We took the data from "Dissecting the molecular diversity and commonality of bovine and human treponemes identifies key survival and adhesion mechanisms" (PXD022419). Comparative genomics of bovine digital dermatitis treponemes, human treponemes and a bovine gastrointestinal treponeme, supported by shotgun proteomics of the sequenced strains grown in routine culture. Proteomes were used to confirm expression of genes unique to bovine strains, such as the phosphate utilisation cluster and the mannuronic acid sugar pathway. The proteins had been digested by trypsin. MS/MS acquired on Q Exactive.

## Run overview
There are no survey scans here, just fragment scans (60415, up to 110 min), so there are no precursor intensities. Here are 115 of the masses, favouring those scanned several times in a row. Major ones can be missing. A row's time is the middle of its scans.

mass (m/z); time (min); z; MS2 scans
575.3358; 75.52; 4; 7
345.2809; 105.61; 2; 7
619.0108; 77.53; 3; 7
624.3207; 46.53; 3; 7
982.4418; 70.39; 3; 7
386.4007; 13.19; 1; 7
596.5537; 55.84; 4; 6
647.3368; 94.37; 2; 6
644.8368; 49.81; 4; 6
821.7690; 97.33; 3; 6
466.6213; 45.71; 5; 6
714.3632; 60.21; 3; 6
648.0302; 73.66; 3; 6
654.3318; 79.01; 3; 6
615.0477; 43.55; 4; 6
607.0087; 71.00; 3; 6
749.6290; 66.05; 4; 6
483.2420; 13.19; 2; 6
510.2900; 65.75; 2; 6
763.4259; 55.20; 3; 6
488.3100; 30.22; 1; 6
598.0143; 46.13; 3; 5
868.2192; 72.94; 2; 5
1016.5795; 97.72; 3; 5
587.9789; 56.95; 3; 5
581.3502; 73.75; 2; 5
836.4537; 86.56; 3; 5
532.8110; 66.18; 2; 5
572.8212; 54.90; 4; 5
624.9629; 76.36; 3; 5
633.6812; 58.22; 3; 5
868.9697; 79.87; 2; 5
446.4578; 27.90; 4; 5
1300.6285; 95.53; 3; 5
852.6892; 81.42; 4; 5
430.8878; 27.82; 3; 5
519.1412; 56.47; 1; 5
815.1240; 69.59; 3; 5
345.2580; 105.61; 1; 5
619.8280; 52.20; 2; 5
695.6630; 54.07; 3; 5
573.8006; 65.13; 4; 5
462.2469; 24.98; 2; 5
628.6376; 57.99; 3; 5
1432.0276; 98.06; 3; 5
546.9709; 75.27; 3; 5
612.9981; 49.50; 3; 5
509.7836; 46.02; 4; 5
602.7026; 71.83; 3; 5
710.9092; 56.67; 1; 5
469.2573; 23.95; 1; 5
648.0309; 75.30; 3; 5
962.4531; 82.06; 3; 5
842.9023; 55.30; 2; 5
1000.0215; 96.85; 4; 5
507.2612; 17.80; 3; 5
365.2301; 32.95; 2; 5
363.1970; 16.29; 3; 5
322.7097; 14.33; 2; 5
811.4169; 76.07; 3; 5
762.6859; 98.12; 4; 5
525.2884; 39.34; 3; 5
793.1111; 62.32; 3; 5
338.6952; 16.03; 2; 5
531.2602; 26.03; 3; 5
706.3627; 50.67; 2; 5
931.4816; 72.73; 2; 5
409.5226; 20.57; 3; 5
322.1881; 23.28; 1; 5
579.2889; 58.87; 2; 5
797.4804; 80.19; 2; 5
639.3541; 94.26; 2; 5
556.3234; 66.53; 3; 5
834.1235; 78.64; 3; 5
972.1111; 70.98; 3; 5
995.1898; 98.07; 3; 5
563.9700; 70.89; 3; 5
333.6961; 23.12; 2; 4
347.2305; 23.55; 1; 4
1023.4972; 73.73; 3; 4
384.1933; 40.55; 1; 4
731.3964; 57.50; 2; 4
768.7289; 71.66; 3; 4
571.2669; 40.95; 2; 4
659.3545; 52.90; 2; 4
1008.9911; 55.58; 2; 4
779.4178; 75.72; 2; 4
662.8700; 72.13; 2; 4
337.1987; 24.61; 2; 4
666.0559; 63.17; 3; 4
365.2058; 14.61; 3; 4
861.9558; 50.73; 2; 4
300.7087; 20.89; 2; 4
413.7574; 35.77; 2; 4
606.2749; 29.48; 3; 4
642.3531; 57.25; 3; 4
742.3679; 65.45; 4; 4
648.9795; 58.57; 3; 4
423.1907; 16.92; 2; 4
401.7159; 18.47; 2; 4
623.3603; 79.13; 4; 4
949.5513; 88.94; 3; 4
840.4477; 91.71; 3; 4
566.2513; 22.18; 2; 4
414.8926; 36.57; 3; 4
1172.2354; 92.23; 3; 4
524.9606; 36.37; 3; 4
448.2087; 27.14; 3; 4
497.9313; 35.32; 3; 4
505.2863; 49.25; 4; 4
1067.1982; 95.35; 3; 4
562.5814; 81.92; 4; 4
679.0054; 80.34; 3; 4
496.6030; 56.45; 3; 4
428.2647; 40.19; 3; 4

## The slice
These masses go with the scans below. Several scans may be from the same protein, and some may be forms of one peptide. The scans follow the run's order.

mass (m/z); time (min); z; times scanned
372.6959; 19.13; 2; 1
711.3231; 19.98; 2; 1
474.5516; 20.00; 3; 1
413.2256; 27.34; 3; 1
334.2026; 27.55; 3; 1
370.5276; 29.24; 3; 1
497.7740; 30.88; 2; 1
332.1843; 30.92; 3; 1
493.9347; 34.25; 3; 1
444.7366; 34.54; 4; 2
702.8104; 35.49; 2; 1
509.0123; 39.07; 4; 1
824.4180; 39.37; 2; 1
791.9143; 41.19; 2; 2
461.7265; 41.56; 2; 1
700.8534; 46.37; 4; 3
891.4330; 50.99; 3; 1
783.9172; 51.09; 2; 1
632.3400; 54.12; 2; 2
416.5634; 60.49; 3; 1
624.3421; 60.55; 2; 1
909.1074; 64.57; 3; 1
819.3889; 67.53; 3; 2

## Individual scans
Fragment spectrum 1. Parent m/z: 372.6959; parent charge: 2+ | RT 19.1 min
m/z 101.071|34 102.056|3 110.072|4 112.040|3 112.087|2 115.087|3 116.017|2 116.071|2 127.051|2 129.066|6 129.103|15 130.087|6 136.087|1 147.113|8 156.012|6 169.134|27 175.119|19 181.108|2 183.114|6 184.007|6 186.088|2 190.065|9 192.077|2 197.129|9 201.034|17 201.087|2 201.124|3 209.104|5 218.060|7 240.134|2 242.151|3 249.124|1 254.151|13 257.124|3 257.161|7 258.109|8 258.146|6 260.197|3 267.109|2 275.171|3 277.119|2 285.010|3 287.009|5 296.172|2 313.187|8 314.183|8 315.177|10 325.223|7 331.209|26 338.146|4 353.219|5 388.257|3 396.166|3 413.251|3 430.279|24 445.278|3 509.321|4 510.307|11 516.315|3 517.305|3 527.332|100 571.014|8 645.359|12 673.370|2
Ranking:
1) GC[Carbamidomethyl]PVGVR: confident
Protein: NADPH-dependent glutamate synthase (sudA, A0A0B7GTF1, Treponema phagedenis)
Annotated peaks:
175.119  y1 +R
331.209  y3 +GV
430.279  y4 +V
527.332  y5 +P
218.060  b2 +GC[Carbamidomethyl]
257.161  y2-NH3
314.183  y3-NH3
413.251  y4-NH3
510.307  y5-NH3
190.065  a2
169.134  internal PV-CO
197.129  internal PV
254.151  internal PVG
353.219  internal PVGV
112.087  imm R-NH3

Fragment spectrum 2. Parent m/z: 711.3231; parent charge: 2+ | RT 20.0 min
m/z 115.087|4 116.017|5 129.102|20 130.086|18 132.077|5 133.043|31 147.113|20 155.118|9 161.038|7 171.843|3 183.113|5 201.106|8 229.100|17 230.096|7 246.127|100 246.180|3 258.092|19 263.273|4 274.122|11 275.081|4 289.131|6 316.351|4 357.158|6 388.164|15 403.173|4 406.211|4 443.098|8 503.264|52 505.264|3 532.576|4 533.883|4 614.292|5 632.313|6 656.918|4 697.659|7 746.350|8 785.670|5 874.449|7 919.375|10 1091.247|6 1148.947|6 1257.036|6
Ranking:
1) C[Carbamidomethyl]LNC[Carbamidomethyl]KNEPC[Carbamidomethyl]VK: confident
Protein: NADPH-dependent glutamate synthase (sudA, A0A0B7GTF1, Treponema phagedenis)
Annotated peaks:
147.113  y1 +K
246.180  y2 +V
406.211  y3 +C[Carbamidomethyl]
503.264  y4 +P
632.313  y5 +E
746.350  y6 +N
874.449  y7 +K
274.122  b2 +C[Carbamidomethyl]L
388.164  b3 +N
919.375  b7
129.102  y1-H2O
130.086  y1-NH3
614.292  y5-H2O
133.043  a1
246.127  a2
230.096  internal PC[Carbamidomethyl]-CO
258.092  internal PC[Carbamidomethyl]
275.081  internal NC[Carbamidomethyl]
289.131  internal C[Carbamidomethyl]K
357.158  internal PC[Carbamidomethyl]V
403.173  internal NC[Carbamidomethyl]K

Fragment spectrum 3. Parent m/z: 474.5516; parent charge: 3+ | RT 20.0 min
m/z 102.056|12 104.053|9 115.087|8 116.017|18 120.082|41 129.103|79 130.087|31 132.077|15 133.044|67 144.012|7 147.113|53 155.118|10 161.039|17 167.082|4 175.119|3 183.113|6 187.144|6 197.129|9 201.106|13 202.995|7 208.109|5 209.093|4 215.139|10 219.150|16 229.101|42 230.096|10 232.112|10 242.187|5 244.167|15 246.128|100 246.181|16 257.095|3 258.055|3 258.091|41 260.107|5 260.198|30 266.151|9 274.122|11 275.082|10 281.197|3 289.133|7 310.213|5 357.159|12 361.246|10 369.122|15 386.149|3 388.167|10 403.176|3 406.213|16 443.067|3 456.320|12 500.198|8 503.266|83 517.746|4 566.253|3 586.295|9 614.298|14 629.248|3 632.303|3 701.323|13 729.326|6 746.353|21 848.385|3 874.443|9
Same neutral mass as scan 2, at another charge and at about the same time. Recurring here: that scan's b3, y1, y2, y3, y4, y5, y6 and y7.
Ranking:
1) C[Carbamidomethyl]LNC[Carbamidomethyl]KNEPC[Carbamidomethyl]VK: confident
Protein: NADPH-dependent glutamate synthase (sudA, A0A0B7GTF1, Treponema phagedenis)
Annotated peaks:
147.113  y1 +K
246.181  y2 +V
406.213  y3 +C[Carbamidomethyl]
503.266  y4 +P
632.303  y5 +E
746.353  y6 +N
874.443  y7 +K
517.746  y8^2 +C[Carbamidomethyl]
274.122  b2 +C[Carbamidomethyl]L
388.167  b3 +N
129.103  y1-H2O
130.087  y1-NH3
614.298  y5-H2O
729.326  y6-NH3
566.253  y9-NH3^2
133.044  a1
246.128  a2
230.096  internal PC[Carbamidomethyl]-CO
232.112  internal C[Carbamidomethyl]V-CO
258.091  internal PC[Carbamidomethyl]
260.107  internal C[Carbamidomethyl]V
275.082  internal NC[Carbamidomethyl]
289.133  internal C[Carbamidomethyl]K
357.159  internal PC[Carbamidomethyl]V
403.176  internal NC[Carbamidomethyl]K
102.056  imm E

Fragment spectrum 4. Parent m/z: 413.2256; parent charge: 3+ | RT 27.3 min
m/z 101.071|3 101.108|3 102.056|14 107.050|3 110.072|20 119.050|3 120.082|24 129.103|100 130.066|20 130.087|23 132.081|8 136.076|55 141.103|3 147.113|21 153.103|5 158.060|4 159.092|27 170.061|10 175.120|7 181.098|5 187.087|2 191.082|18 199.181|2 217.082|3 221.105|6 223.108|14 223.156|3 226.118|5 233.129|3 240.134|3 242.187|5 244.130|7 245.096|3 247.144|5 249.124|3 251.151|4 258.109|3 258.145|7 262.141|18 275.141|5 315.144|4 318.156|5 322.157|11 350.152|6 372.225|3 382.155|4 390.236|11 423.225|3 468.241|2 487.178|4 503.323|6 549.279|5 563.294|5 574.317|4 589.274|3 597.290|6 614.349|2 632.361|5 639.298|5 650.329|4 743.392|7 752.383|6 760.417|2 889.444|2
Ranking:
1) KYWQELKDK: confident
Protein: NADPH-dependent glutamate synthase (sudA, A0A0B7GTF1, Treponema phagedenis)
Annotated peaks:
147.113  y1 +K
262.141  y2 +D
390.236  y3 +K
503.323  y4 +L
632.361  y5 +E
760.417  y6 +Q
129.103  y1-H2O
130.087  y1-NH3
244.130  y2-H2O
372.225  y3-H2O
614.349  y5-H2O
743.392  y6-NH3
275.141  b2-NH3
589.274  b4-NH3
101.108  a1
101.071  imm Q
102.056  imm E
136.076  imm Y
159.092  imm W
Further peaks fit a co-eluting peptide: TPM[Oxidation]HLSEFEK (3+, m/z 412.20): y3 423.225, y5 639.298, y6 752.383, y7 889.444

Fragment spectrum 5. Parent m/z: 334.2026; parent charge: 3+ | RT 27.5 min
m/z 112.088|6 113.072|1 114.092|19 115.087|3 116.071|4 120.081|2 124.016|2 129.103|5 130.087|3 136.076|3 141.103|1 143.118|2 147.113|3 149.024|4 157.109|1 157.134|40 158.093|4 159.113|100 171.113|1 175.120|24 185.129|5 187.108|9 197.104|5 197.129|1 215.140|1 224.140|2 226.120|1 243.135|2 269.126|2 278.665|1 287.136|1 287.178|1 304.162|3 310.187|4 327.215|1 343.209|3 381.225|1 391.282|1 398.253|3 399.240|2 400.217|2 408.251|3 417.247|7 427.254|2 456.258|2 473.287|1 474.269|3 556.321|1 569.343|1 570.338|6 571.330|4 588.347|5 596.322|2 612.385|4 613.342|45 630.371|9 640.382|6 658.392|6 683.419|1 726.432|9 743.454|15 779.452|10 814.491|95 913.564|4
Ranking:
1) SVAIGRLER: confident
Protein: NADPH-dependent glutamate synthase (sudA, A0A0B7GTF1, Treponema phagedenis)
Annotated peaks:
175.120  y1 +R
304.162  y2 +E
417.247  y3 +L
287.178  y4^2 +R
630.371  y5 +G
743.454  y6 +I
814.491  y7 +A
913.564  y8 +V
187.108  b2 +SV
157.109  y1-H2O
158.093  y1-NH3
287.136  y2-NH3
399.240  y3-H2O
400.217  y3-NH3
556.321  y4-NH3
278.665  y4-NH3^2
613.342  y5-NH3
726.432  y6-NH3
159.113  a2
143.118  internal VA-CO
157.134  internal AI-CO
171.113  internal VA
185.129  internal AI
215.140  internal LE-CO
243.135  internal LE
327.215  internal IGR
398.253  internal AIGR
456.258  internal GRLE
112.088  imm R-NH3

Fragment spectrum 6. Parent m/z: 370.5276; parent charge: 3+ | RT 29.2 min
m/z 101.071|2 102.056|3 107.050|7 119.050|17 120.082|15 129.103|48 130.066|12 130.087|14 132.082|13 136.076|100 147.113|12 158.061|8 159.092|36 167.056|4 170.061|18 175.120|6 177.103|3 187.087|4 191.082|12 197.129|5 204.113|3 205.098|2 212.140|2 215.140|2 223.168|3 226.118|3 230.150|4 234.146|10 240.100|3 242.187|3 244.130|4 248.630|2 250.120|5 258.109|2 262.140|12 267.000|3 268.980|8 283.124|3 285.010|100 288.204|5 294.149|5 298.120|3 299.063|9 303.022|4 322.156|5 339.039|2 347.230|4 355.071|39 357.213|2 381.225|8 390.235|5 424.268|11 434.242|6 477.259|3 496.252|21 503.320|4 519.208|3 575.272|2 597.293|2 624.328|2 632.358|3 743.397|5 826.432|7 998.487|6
Against scan 4, the neutral mass is about 128.09 Da lighter. Recurring here: that scan's y1, y2, y3, y4 and y5.
Ranking:
1) YWQELKDK: confident
Protein: NADPH-dependent glutamate synthase (sudA, A0A0B7GTF1, Treponema phagedenis)
Annotated peaks:
147.113  y1 +K
262.140  y2 +D
390.235  y3 +K
503.320  y4 +L
632.358  y5 +E
129.103  y1-H2O
130.087  y1-NH3
244.130  y2-H2O
743.397  y6-NH3
322.156  a2
357.213  internal LKD
101.071  imm Q
102.056  imm E
136.076  imm Y
159.092  imm W

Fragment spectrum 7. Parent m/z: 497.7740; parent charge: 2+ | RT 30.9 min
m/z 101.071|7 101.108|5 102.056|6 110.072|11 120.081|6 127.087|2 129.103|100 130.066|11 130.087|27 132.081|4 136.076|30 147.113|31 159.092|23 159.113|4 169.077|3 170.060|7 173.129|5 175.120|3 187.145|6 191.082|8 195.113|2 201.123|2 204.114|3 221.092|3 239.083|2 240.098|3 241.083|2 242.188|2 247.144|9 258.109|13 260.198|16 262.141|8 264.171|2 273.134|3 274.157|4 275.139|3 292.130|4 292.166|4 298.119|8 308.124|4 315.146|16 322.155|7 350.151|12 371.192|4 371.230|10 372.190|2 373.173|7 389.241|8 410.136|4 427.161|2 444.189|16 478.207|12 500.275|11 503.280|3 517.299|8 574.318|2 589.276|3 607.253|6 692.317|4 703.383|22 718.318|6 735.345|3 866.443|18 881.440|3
Relative to scan 4, the neutral mass is about 243.12 Da lighter. Shared peaks include scan 4's y1. Shifted by that mass: that scan's y4 to 260.198 (y2 here), y5 to 389.241 (y3 here), y6 to 517.299 (y4 here).
Ranking:
1) KYWQELK: confident
Protein: NADPH-dependent glutamate synthase (sudA, A0A0B7GTF1, Treponema phagedenis)
Annotated peaks:
147.113  y1 +K
260.198  y2 +L
389.241  y3 +E
517.299  y4 +Q
703.383  y5 +W
866.443  y6 +Y
292.166  b2 +KY
735.345  b5 +WQE
129.103  y1-H2O
130.087  y1-NH3
242.188  y2-H2O
371.230  y3-H2O
500.275  y4-NH3
274.157  b2-H2O
275.139  b2-NH3
589.276  b4-NH3
718.318  b5-NH3
101.108  a1
264.171  a2
240.098  internal QE-H2O
258.109  internal QE
315.146  internal WQ
322.155  internal YW-CO
350.151  internal YW
371.192  internal QEL
444.189  internal WQE
478.207  internal YWQ
607.253  internal YWQE
101.071  imm Q
102.056  imm E
136.076  imm Y
159.092  imm W

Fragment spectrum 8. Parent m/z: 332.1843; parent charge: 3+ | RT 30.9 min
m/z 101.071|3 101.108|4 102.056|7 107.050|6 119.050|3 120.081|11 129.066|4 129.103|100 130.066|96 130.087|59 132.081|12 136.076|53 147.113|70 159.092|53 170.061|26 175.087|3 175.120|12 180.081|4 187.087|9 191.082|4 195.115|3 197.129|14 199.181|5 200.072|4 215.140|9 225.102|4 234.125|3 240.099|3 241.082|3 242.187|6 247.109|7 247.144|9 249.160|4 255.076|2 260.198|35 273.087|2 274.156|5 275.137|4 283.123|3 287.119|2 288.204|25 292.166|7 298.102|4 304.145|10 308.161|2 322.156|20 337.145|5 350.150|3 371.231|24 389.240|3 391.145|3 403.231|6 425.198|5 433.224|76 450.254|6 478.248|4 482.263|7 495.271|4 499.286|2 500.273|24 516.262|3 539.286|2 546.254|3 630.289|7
The same neutral mass as scan 7, at another charge and at about the same time. The peaks in common include that scan's b2, y1, y2 and y3.
Ranking:
1) KYWQELK: confident
Protein: NADPH-dependent glutamate synthase (sudA, A0A0B7GTF1, Treponema phagedenis)
Annotated peaks:
147.113  y1 +K
260.198  y2 +L
389.240  y3 +E
292.166  b2 +KY
478.248  b3 +W
129.103  y1-H2O
130.087  y1-NH3
242.187  y2-H2O
371.231  y3-H2O
499.286  y4-H2O
500.273  y4-NH3
274.156  b2-H2O
275.137  b2-NH3
101.108  a1
450.254  a3
101.071  imm Q
102.056  imm E
136.076  imm Y
159.092  imm W

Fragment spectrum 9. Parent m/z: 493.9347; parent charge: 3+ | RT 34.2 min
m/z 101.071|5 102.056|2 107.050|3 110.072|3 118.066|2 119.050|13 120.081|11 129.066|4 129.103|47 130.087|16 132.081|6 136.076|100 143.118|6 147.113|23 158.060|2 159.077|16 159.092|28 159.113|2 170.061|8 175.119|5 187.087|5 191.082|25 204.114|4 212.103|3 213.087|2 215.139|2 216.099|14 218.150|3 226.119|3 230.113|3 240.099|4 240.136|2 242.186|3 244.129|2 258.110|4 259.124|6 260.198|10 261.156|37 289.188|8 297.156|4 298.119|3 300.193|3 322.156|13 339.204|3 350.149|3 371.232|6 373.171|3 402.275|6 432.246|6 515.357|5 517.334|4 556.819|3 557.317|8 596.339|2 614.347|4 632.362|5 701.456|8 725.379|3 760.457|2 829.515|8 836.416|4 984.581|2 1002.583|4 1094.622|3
Relative to scan 6, this peptide measures about 370.22 Da heavier. Shared peaks include scan 6's y1. Shifted by that mass: scan 6's y2 to 632.362 (y5 here), y3 to 760.457 (y6 here), y5 to 1002.583 (y8 here).
Ranking:
1) YWQELKDKELK: confident
Protein: NADPH-dependent glutamate synthase (sudA, A0A0B7GTF1, Treponema phagedenis)
Annotated peaks:
147.113  y1 +K
260.198  y2 +L
517.334  y4 +KE
632.362  y5 +D
760.457  y6 +K
1002.583  y8 +EL
350.149  b2 +YW
129.103  y1-H2O
130.087  y1-NH3
242.186  y2-H2O
371.232  y3-H2O
614.347  y5-H2O
984.581  y8-H2O
556.819  y9-H2O^2
557.317  y9-NH3^2
322.156  a2
230.113  internal QE-CO
240.099  internal QE-H2O
244.129  internal KD
258.110  internal QE
373.171  internal DKE
101.071  imm Q
102.056  imm E
136.076  imm Y
159.092  imm W

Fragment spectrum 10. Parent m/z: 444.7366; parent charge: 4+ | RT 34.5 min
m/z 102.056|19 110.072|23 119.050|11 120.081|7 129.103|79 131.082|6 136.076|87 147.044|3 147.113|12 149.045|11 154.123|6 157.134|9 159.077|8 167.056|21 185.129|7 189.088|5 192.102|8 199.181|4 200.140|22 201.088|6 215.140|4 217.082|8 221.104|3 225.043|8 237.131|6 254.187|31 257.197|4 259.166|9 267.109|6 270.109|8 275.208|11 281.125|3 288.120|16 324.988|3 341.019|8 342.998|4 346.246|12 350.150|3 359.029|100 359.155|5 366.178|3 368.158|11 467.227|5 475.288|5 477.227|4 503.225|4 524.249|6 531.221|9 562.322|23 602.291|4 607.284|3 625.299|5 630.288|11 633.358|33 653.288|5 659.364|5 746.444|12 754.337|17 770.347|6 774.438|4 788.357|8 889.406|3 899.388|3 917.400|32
Ranking:
1) YTEHVSAEILASEAKK: confident
Protein: NADPH-dependent glutamate synthase (sudA, A0A0B7GTF1, Treponema phagedenis)
Annotated peaks:
147.113  y1 +K
275.208  y2 +K
346.246  y3 +A
475.288  y4 +E
562.322  y5 +S
633.358  y6 +A
746.444  y7 +L
531.221  b4
630.288  b5 +V
788.357  b7 +SA
917.400  b8 +E
129.103  y1-H2O
257.197  y2-H2O
770.347  b7-H2O
899.388  b8-H2O
503.225  a4
602.291  a5
889.406  a8
270.109  internal SAE-H2O
288.120  internal SAE
359.155  internal ASEA
366.178  internal EHV
368.158  internal TEH
467.227  internal TEHV
102.056  imm E
110.072  imm H
136.076  imm Y

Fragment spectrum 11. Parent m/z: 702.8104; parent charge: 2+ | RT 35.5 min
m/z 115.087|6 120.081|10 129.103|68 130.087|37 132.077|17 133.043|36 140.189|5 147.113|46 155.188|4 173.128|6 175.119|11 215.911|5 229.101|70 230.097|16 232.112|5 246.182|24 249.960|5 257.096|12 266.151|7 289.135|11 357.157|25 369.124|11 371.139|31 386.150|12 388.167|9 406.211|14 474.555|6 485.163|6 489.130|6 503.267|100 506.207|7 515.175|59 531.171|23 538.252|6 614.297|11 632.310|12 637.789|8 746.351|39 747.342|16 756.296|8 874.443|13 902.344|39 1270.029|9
Relative to scan 2, this peptide measures about 17.03 Da lighter. Recurring here: that scan's y1, y2, y3, y4, y5, y6 and y7. Shifted by that mass: scan 2's b2 to 257.096, b3 to 371.139, b7 to 902.344.
Ranking:
1) C[Pyro-carbamidomethyl]LNC[Carbamidomethyl]KNEPC[Carbamidomethyl]VK: leaning
Protein: NADPH-dependent glutamate synthase (sudA, A0A0B7GTF1, Treponema phagedenis), if the peptide is right
Annotated peaks:
147.113  y1 +K
246.182  y2 +V
406.211  y3 +C[Carbamidomethyl]
503.267  y4 +P
632.310  y5 +E
746.351  y6 +N
874.443  y7 +K
257.096  b2 +C[Pyro-carbamidomethyl]L
371.139  b3 +N
531.171  b4 +C[Carbamidomethyl]
902.344  b7 +KNE
129.103  y1-H2O
130.087  y1-NH3
614.297  y5-H2O
229.101  a2
289.135  internal C[Carbamidomethyl]K
357.157  internal PC[Carbamidomethyl]V
388.167  internal LNC[Carbamidomethyl]
133.043  imm C(cam)

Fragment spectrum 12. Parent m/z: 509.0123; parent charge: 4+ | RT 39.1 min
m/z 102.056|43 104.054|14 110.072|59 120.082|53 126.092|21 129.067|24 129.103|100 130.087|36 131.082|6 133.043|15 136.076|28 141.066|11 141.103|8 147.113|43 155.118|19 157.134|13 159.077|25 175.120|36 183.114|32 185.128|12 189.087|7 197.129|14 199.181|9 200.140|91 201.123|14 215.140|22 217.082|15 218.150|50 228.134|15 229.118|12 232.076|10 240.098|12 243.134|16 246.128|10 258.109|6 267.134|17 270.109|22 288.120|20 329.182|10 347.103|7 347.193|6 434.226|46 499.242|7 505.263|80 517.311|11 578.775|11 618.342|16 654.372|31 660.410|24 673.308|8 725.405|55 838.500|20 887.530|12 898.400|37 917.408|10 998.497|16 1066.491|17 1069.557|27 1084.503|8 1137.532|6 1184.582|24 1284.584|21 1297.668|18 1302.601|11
Ranking:
1) EQKYTEHVSAEILASEAK: fairly confident
Protein: NADPH-dependent glutamate synthase (sudA, A0A0B7GTF1, Treponema phagedenis)
Annotated peaks:
147.113  y1 +K
218.150  y2 +A
347.193  y3 +E
434.226  y4 +S
505.263  y5 +A
618.342  y6 +L
258.109  b2 +EQ
1302.601  b11
129.103  y1-H2O
130.087  y1-NH3
200.140  y2-H2O
201.123  y2-NH3
329.182  y3-H2O
240.098  b2-H2O
898.400  b7-H2O
499.242  b8-H2O^2
1084.503  b9-H2O
1284.584  b11-H2O
102.056  a1
270.109  internal SAE-H2O
288.120  internal SAE
110.072  imm H
136.076  imm Y

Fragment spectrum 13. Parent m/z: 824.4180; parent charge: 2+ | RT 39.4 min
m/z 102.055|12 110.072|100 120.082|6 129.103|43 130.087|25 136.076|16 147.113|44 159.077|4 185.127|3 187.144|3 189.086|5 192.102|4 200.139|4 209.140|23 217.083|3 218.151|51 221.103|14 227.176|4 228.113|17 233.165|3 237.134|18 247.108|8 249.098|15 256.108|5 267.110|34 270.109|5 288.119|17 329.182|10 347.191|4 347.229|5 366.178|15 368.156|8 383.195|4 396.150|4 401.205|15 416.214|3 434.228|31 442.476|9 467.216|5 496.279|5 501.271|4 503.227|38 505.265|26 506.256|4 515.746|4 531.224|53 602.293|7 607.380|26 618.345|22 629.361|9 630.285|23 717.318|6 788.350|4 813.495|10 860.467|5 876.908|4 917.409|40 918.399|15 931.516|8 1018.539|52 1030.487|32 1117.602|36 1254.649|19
Against scan 10, this peptide measures about 128.10 Da lighter. The peaks in common include scan 10's b4, b5, b7, b8 and y1. Moved by the same mass: that scan's y3 to 218.151 (y2 here), y4 to 347.191 (y3 here), y5 to 434.228 (y4 here), y6 to 505.265 (y5 here), y7 to 618.345 (y6 here).
Ranking:
1) YTEHVSAEILASEAK: confident
Protein: NADPH-dependent glutamate synthase (sudA, A0A0B7GTF1, Treponema phagedenis)
Annotated peaks:
147.113  y1 +K
218.151  y2 +A
347.191  y3 +E
434.228  y4 +S
505.265  y5 +A
618.345  y6 +L
860.467  y8 +EI
931.516  y9 +A
1018.539  y10 +S
1117.602  y11 +V
1254.649  y12 +H
531.224  b4
630.285  b5 +V
717.318  b6 +S
788.350  b7 +A
917.409  b8 +E
1030.487  b9 +I
515.746  b9^2
129.103  y1-H2O
130.087  y1-NH3
200.139  y2-H2O
329.182  y3-H2O
416.214  y4-H2O
501.271  y10-NH3^2
247.108  b2-H2O
503.227  a4
602.293  a5
159.077  internal SA
185.127  internal LA
189.086  internal SE-CO
209.140  internal HV-CO
217.083  internal SE
227.176  internal IL
237.134  internal HV
249.098  internal EH-H2O
267.110  internal EH
270.109  internal SAE-H2O
288.119  internal SAE
366.178  internal EHV
368.156  internal TEH
401.205  internal SAEI
102.055  imm E
110.072  imm H
136.076  imm Y

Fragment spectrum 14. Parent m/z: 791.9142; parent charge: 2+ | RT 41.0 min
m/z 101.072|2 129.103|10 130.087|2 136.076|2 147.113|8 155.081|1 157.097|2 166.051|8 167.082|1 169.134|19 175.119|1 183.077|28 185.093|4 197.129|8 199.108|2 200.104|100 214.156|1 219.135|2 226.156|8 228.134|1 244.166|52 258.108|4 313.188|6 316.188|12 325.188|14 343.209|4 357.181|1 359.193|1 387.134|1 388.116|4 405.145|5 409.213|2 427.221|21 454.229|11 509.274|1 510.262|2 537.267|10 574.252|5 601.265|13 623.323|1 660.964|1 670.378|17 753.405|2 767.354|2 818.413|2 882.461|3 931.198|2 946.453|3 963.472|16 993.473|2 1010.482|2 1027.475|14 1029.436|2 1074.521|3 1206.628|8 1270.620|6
Ranking:
1) AQIPVQEM[Oxidation]PTLDPK: confident
Protein: NADPH-dependent glutamate synthase (sudA, A0A0B7GTF1, Treponema phagedenis)
Annotated peaks:
147.113  y1 +K
244.166  y2 +P
359.193  y3 +D
670.378  y6 +PTL
409.213  y7^2 +M[Oxidation]
946.453  y8 +E
1074.521  y9 +Q
200.104  b2 +AQ
313.188  b3 +I
129.103  y1-H2O
130.087  y1-NH3
226.156  y2-H2O
882.461  y8-CH4SO
183.077  b2-NH3
993.473  b9-NH3
1206.628  b11-H2O
169.134  internal PV-CO
197.129  internal PV
199.108  internal PT
228.134  internal VQ
258.108  internal QE
325.188  internal PVQ
387.134  internal QEM[Oxidation]-H2O
405.145  internal QEM[Oxidation]
427.221  internal PTLD
454.229  internal PVQE
601.265  internal PVQEM[Oxidation]
101.072  imm Q

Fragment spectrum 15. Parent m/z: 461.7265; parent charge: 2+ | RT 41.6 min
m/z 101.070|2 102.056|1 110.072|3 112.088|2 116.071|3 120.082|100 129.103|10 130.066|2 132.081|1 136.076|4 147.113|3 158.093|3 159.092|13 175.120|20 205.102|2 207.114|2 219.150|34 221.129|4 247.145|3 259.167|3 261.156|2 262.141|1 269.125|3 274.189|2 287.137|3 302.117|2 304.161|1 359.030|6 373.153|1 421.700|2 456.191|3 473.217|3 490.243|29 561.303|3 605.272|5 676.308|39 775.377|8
Ranking:
1) FVADWER: confident
Protein: NADPH-dependent glutamate synthase (sudA, A0A0B7GTF1, Treponema phagedenis)
Annotated peaks:
175.120  y1 +R
304.161  y2 +E
490.243  y3 +W
605.272  y4 +D
676.308  y5 +A
775.377  y6 +V
247.145  b2 +FV
158.093  y1-NH3
287.137  y2-NH3
473.217  y3-NH3
219.150  a2
302.117  internal DW
373.153  internal ADW
102.056  imm E
112.088  imm R-NH3
120.082  imm F
159.092  imm W

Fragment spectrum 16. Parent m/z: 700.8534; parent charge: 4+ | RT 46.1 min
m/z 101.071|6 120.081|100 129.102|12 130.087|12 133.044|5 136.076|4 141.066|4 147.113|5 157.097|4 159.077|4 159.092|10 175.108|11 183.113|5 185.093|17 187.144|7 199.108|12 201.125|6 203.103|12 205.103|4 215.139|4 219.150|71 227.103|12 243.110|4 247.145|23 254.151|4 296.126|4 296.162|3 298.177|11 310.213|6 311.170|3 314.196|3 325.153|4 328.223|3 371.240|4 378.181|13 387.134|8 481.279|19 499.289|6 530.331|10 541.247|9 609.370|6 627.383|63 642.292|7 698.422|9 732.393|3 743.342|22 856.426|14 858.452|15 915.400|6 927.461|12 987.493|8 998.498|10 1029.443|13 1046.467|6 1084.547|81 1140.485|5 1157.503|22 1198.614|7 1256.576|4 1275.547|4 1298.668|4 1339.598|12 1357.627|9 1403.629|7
Ranking:
1) FVADWEREQNQVTIPEC[Carbamidomethyl]APPTGKK: fairly confident
Protein: NADPH-dependent glutamate synthase (sudA, A0A0B7GTF1, Treponema phagedenis)
Annotated peaks:
147.113  y1 +K
530.331  y5
627.383  y6 +P
314.196  y6^2
698.422  y7 +A
858.452  y8 +C[Carbamidomethyl]
987.493  y9 +E
1084.547  y10 +P
1298.668  y12 +TI
247.145  b2 +FV
1403.629  b11
129.102  y1-H2O
130.087  y1-NH3
609.370  y6-H2O
743.342  b12-NH3^2
219.150  a2
141.066  internal TG-H2O
159.077  internal TG
183.113  internal VT-H2O
187.144  internal TI-CO
199.108  internal PT
201.125  internal VT
215.139  internal TI
227.103  internal PE
243.110  internal QN
296.162  internal PPT
387.134  internal PEC[Carbamidomethyl]
481.279  internal PPTGK
101.071  imm Q
120.081  imm F
133.044  imm C(cam)
159.092  imm W
Further peaks fit a co-eluting peptide: TTLSAAITTYC[Carbamidomethyl]AK (2+, m/z 700.86): b2 203.103, y3 378.181, y4 541.247, y5 642.292, y7 856.426, y8 927.461, y9 998.498, y11 1198.614

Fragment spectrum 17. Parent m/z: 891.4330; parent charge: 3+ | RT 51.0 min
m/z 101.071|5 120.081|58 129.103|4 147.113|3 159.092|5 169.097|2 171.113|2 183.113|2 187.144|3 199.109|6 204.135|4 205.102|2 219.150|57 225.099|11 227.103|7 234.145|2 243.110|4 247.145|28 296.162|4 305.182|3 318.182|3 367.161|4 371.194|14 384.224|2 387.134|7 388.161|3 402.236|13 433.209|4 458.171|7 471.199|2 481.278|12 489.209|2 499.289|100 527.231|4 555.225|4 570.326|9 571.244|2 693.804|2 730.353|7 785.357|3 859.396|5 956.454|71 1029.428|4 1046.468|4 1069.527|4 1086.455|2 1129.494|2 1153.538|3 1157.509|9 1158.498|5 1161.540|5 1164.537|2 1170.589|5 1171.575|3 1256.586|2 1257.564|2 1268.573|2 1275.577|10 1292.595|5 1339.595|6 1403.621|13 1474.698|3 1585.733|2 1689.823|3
Relative to scan 16, the neutral mass is about 128.11 Da lighter. Shared peaks include scan 16's b2 and y1. Moved by the same mass: scan 16's y7 to 570.326 (y6 here), y8 to 730.353 (y7 here), y9 to 859.396 (y8 here), y10 to 956.454 (y9 here).
Ranking:
1) FVADWEREQNQVTIPEC[Carbamidomethyl]APPTGK: confident
Protein: NADPH-dependent glutamate synthase (sudA, A0A0B7GTF1, Treponema phagedenis)
Annotated peaks:
147.113  y1 +K
204.135  y2 +G
305.182  y3 +T
402.236  y4 +P
499.289  y5 +P
570.326  y6 +A
730.353  y7 +C[Carbamidomethyl]
859.396  y8 +E
956.454  y9 +P
1170.589  y11 +TI
247.145  b2 +FV
318.182  b3 +A
433.209  b4 +D
1161.540  b9
1275.577  b10 +N
129.103  y1-H2O
384.224  y4-H2O
481.278  y5-H2O
1257.564  b10-H2O
693.804  b11-NH3^2
1585.733  b13-H2O
219.150  a2
169.097  internal AP
171.113  internal VA
199.109  internal PT
227.103  internal PE
243.110  internal QN
296.162  internal PPT
387.134  internal PEC[Carbamidomethyl]
458.171  internal PEC[Carbamidomethyl]A
555.225  internal PEC[Carbamidomethyl]AP
101.071  imm Q
120.081  imm F
159.092  imm W

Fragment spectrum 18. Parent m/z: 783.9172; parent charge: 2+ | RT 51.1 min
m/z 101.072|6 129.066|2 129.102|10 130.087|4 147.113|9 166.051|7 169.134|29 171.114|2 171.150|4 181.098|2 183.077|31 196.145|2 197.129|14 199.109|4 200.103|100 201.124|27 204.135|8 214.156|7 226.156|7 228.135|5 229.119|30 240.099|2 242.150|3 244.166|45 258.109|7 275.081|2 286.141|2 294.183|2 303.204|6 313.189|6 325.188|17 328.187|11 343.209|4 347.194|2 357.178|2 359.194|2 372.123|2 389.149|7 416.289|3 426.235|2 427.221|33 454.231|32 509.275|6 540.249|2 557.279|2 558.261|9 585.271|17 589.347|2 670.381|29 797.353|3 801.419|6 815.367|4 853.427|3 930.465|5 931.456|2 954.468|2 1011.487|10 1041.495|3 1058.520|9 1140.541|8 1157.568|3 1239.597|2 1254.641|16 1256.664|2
Against scan 14, this peptide measures about 15.99 Da lighter. Shared peaks include that scan's b2, b3, y1, y2, y3 and y6. Moved by the same mass: scan 14's y8 to 930.465, y9 to 1058.520.
Ranking:
1) AQIPVQEMPTLDPK: confident
Protein: NADPH-dependent glutamate synthase (sudA, A0A0B7GTF1, Treponema phagedenis)
Annotated peaks:
147.113  y1 +K
244.166  y2 +P
359.194  y3 +D
670.381  y6 +PTL
801.419  y7 +M
930.465  y8 +E
1058.520  y9 +Q
1254.641  y11 +PV
200.103  b2 +AQ
313.189  b3 +I
129.102  y1-H2O
130.087  y1-NH3
226.156  y2-H2O
1041.495  y9-NH3
183.077  b2-NH3
169.134  internal PV-CO
171.114  internal PT-CO
181.098  internal PT-H2O
197.129  internal PV
199.109  internal PT
201.124  internal LD-CO
214.156  internal QI-CO
228.135  internal VQ
229.119  internal LD
240.099  internal QE-H2O
242.150  internal QI
258.109  internal QE
325.188  internal PVQ
357.178  internal VQE
389.149  internal QEM
427.221  internal PTLD
454.231  internal PVQE
585.271  internal PVQEM
101.072  imm Q

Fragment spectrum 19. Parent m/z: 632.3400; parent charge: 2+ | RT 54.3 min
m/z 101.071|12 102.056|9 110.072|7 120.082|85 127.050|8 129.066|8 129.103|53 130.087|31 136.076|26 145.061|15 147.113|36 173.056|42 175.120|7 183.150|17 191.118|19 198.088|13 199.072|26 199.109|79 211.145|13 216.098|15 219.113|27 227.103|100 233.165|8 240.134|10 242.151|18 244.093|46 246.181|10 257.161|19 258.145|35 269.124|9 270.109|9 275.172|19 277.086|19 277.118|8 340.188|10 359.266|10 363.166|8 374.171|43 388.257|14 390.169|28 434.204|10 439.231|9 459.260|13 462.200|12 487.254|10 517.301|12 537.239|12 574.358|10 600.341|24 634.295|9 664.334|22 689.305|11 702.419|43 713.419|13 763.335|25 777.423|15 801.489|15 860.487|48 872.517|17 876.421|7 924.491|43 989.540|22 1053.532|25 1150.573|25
Ranking:
1) IPEFIM[Oxidation]EIQK: confident
Protein: NADPH-dependent glutamate synthase (sudA, A0A0B7GTF1, Treponema phagedenis)
Annotated peaks:
147.113  y1 +K
275.172  y2 +Q
388.257  y3 +I
517.301  y4 +E
664.334  y5 +M[Oxidation]
777.423  y6 +I
924.491  y7 +F
1053.532  y8 +E
211.145  b2 +IP
340.188  b3 +E
487.254  b4 +F
600.341  b5 +I
876.421  b7 +M[Oxidation]E
129.103  y1-H2O
130.087  y1-NH3
257.161  y2-H2O
258.145  y2-NH3
713.419  y6-CH4SO
860.487  y7-CH4SO
989.540  y8-CH4SO
183.150  a2
459.260  a4
374.171  internal PEF
390.169  internal IM[Oxidation]E
537.239  internal EFIM[Oxidation]
634.295  internal PEFIM[Oxidation]
763.335  internal PEFIM[Oxidation]E
101.071  imm Q
102.056  imm E
120.082  imm F

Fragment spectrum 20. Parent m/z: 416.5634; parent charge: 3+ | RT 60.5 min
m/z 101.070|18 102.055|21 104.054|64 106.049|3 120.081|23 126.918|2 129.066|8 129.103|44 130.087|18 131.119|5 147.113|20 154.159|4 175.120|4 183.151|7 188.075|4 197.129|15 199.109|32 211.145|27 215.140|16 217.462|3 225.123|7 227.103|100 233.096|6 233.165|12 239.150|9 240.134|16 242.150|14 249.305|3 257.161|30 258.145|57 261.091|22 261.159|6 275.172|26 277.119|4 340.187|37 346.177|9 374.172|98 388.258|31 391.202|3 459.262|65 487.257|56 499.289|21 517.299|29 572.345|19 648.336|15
Against scan 19, this peptide measures about 16.00 Da lighter. The peaks in common include that scan's b2, b3, b4, y1, y2, y3 and y4. Shifted by that mass: that scan's y5 to 648.336.
Ranking:
1) IPEFIMEIQK: confident
Protein: NADPH-dependent glutamate synthase (sudA, A0A0B7GTF1, Treponema phagedenis)
Annotated peaks:
147.113  y1 +K
275.172  y2 +Q
388.258  y3 +I
517.299  y4 +E
648.336  y5 +M
211.145  b2 +IP
340.187  b3 +E
487.257  b4 +F
129.103  y1-H2O
130.087  y1-NH3
257.161  y2-H2O
258.145  y2-NH3
499.289  y4-H2O
183.151  a2
459.262  a4
199.109  internal PE-CO
227.103  internal PE
233.096  internal ME-CO
233.165  internal FI-CO
242.150  internal IQ
261.091  internal ME
261.159  internal FI
277.119  internal EF
374.172  internal PEF
101.070  imm Q
102.055  imm E
104.054  imm M
120.081  imm F

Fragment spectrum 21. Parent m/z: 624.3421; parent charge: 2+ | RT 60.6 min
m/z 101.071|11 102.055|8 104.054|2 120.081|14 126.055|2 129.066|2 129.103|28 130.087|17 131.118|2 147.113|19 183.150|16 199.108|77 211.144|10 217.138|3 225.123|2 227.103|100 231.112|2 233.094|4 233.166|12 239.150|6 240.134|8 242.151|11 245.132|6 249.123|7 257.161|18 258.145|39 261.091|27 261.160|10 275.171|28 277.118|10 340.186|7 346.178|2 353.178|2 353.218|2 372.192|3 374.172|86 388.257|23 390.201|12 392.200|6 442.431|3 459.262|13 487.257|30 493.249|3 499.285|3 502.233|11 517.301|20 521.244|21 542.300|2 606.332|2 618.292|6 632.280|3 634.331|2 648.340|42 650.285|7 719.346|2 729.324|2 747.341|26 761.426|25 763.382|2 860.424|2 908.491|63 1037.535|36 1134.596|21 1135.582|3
Same neutral mass as scan 20, at another charge and at about the same time. The peaks in common include scan 20's b2, b3, b4, y1, y2, y3, y4 and y5.
Ranking:
1) IPEFIMEIQK: confident
Protein: NADPH-dependent glutamate synthase (sudA, A0A0B7GTF1, Treponema phagedenis)
Annotated peaks:
147.113  y1 +K
275.171  y2 +Q
388.257  y3 +I
517.301  y4 +E
648.340  y5 +M
761.426  y6 +I
908.491  y7 +F
1037.535  y8 +E
1134.596  y9 +P
211.144  b2 +IP
340.186  b3 +E
487.257  b4 +F
860.424  b7 +IME
129.103  y1-H2O
130.087  y1-NH3
257.161  y2-H2O
258.145  y2-NH3
499.285  y4-H2O
183.150  a2
459.262  a4
199.108  internal PE-CO
217.138  internal IM-CO
227.103  internal PE
233.094  internal ME-CO
233.166  internal FI-CO
242.151  internal IQ
245.132  internal IM
249.123  internal EF-CO
261.091  internal ME
261.160  internal FI
277.118  internal EF
372.192  internal EFI-H2O
374.172  internal PEF
390.201  internal EFI
392.200  internal FIM
502.233  internal MEIQ
521.244  internal EFIM
618.292  internal PEFIM
747.341  internal PEFIME
101.071  imm Q
102.055  imm E
104.054  imm M
120.081  imm F

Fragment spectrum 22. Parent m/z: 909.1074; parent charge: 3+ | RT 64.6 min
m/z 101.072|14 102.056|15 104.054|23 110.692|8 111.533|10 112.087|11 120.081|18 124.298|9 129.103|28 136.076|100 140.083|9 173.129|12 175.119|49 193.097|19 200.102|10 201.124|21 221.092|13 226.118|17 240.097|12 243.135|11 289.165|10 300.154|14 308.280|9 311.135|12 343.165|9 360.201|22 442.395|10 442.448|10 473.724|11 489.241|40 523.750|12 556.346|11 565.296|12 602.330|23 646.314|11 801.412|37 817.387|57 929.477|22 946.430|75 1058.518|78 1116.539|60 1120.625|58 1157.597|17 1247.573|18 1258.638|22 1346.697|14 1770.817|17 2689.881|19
Ranking:
1) ERATLMDEVAMGYTVEQAQIEANR: confident
Protein: NADPH-dependent glutamate synthase (sudA, A0A0B7GTF1, Treponema phagedenis)
Annotated peaks:
175.119  y1 +R
289.165  y2 +N
360.201  y3 +A
489.241  y4 +E
602.330  y5 +I
801.412  y7 +AQ
929.477  y8 +Q
1058.518  y9 +E
1157.597  y10 +V
1258.638  y11 +T
817.387  b7
946.430  b8 +E
473.724  b8^2
1116.539  b10 +VA
1247.573  b11 +M
343.165  b6-NH3^2
102.056  a1
173.129  internal TV-CO
193.097  internal GY-CO
200.102  internal QA
201.124  internal TV
221.092  internal GY
243.135  internal IE
300.154  internal EVA
101.072  imm Q
104.054  imm M
112.087  imm R-NH3
136.076  imm Y

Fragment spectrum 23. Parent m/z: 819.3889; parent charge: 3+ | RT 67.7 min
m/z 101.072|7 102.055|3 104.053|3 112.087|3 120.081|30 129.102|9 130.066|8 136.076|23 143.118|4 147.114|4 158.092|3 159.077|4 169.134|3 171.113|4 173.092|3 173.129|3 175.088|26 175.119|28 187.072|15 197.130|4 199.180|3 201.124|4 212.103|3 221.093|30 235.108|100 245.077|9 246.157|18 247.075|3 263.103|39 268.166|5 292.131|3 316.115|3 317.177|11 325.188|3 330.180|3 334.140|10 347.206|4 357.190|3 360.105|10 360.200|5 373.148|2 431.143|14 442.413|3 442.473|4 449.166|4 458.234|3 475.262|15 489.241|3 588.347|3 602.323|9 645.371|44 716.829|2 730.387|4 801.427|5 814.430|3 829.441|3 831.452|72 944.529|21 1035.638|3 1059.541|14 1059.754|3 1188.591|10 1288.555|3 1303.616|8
Relative to scan 22, this peptide measures about 269.16 Da lighter. Recurring here: that scan's y1, y3, y4, y5 and y7.
Ranking:
1) ATLMDEVAM[Oxidation]GYTVEQAQIEANR: tentative
2) ATLM[Oxidation]DEVAMGYTVEQAQIEANR: tentative
Protein: NADPH-dependent glutamate synthase (sudA, A0A0B7GTF1, Treponema phagedenis)
Annotated peaks under the best match:
175.119  y1 +R
360.200  y3 +AN
489.241  y4 +E
602.323  y5 +I
730.387  y6 +Q
801.427  y7 +A
173.092  b2 +AT
158.092  y1-NH3
268.166  b3-H2O
101.072  imm Q
102.055  imm E
104.053  imm M
112.087  imm R-NH3
136.076  imm Y
Further peaks fit a co-eluting peptide: DFADEDIWGIQTAR (2+, m/z 818.89): y2 246.157, b2 263.103, b3 334.140, y3 347.206, b4 449.166, y4 475.262, y5 588.347, y6 645.371, y7 831.452, y8 944.529

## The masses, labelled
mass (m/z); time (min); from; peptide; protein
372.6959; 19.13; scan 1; GC[Carbamidomethyl]PVGVR; sudA
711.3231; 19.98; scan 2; C[Carbamidomethyl]LNC[Carbamidomethyl]KNEPC[Carbamidomethyl]VK; sudA
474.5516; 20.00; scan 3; C[Carbamidomethyl]LNC[Carbamidomethyl]KNEPC[Carbamidomethyl]VK; sudA
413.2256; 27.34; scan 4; KYWQELKDK; sudA
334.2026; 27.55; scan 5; SVAIGRLER; sudA
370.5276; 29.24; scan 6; YWQELKDK; sudA
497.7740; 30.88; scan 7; KYWQELK; sudA
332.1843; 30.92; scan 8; KYWQELK; sudA
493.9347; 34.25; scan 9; YWQELKDKELK; sudA
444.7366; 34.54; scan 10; YTEHVSAEILASEAKK; sudA
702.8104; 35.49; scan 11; C[Pyro-carbamidomethyl]LNC[Carbamidomethyl]KNEPC[Carbamidomethyl]VK (uncertain); sudA, if the peptide is right
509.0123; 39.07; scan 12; EQKYTEHVSAEILASEAK; sudA
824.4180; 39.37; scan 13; YTEHVSAEILASEAK; sudA
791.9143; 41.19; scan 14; AQIPVQEM[Oxidation]PTLDPK; sudA
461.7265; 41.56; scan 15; FVADWER; sudA
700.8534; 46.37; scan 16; FVADWEREQNQVTIPEC[Carbamidomethyl]APPTGKK; sudA
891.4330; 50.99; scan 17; FVADWEREQNQVTIPEC[Carbamidomethyl]APPTGK; sudA
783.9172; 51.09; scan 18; AQIPVQEMPTLDPK; sudA
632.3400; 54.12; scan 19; IPEFIM[Oxidation]EIQK; sudA
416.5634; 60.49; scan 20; IPEFIMEIQK; sudA
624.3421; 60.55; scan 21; IPEFIMEIQK; sudA
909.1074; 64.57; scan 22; ERATLMDEVAMGYTVEQAQIEANR; sudA
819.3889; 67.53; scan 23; ATLMDEVAM[Oxidation]GYTVEQAQIEANR (site uncertain); sudA

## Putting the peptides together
- Scans 1, 2, 3, 4, 5, 6, 7, 8, 9, 10, 12, 13, 14, 15, 16, 17, 18, 19, 20, 21, 22 and 23: 17 peptides of NADPH-dependent glutamate synthase (sudA, A0A0B7GTF1, Treponema phagedenis). These scans cover residues 2-31, 36-101 and 147-179 of its 500 residues. Scan 11 may belong here too.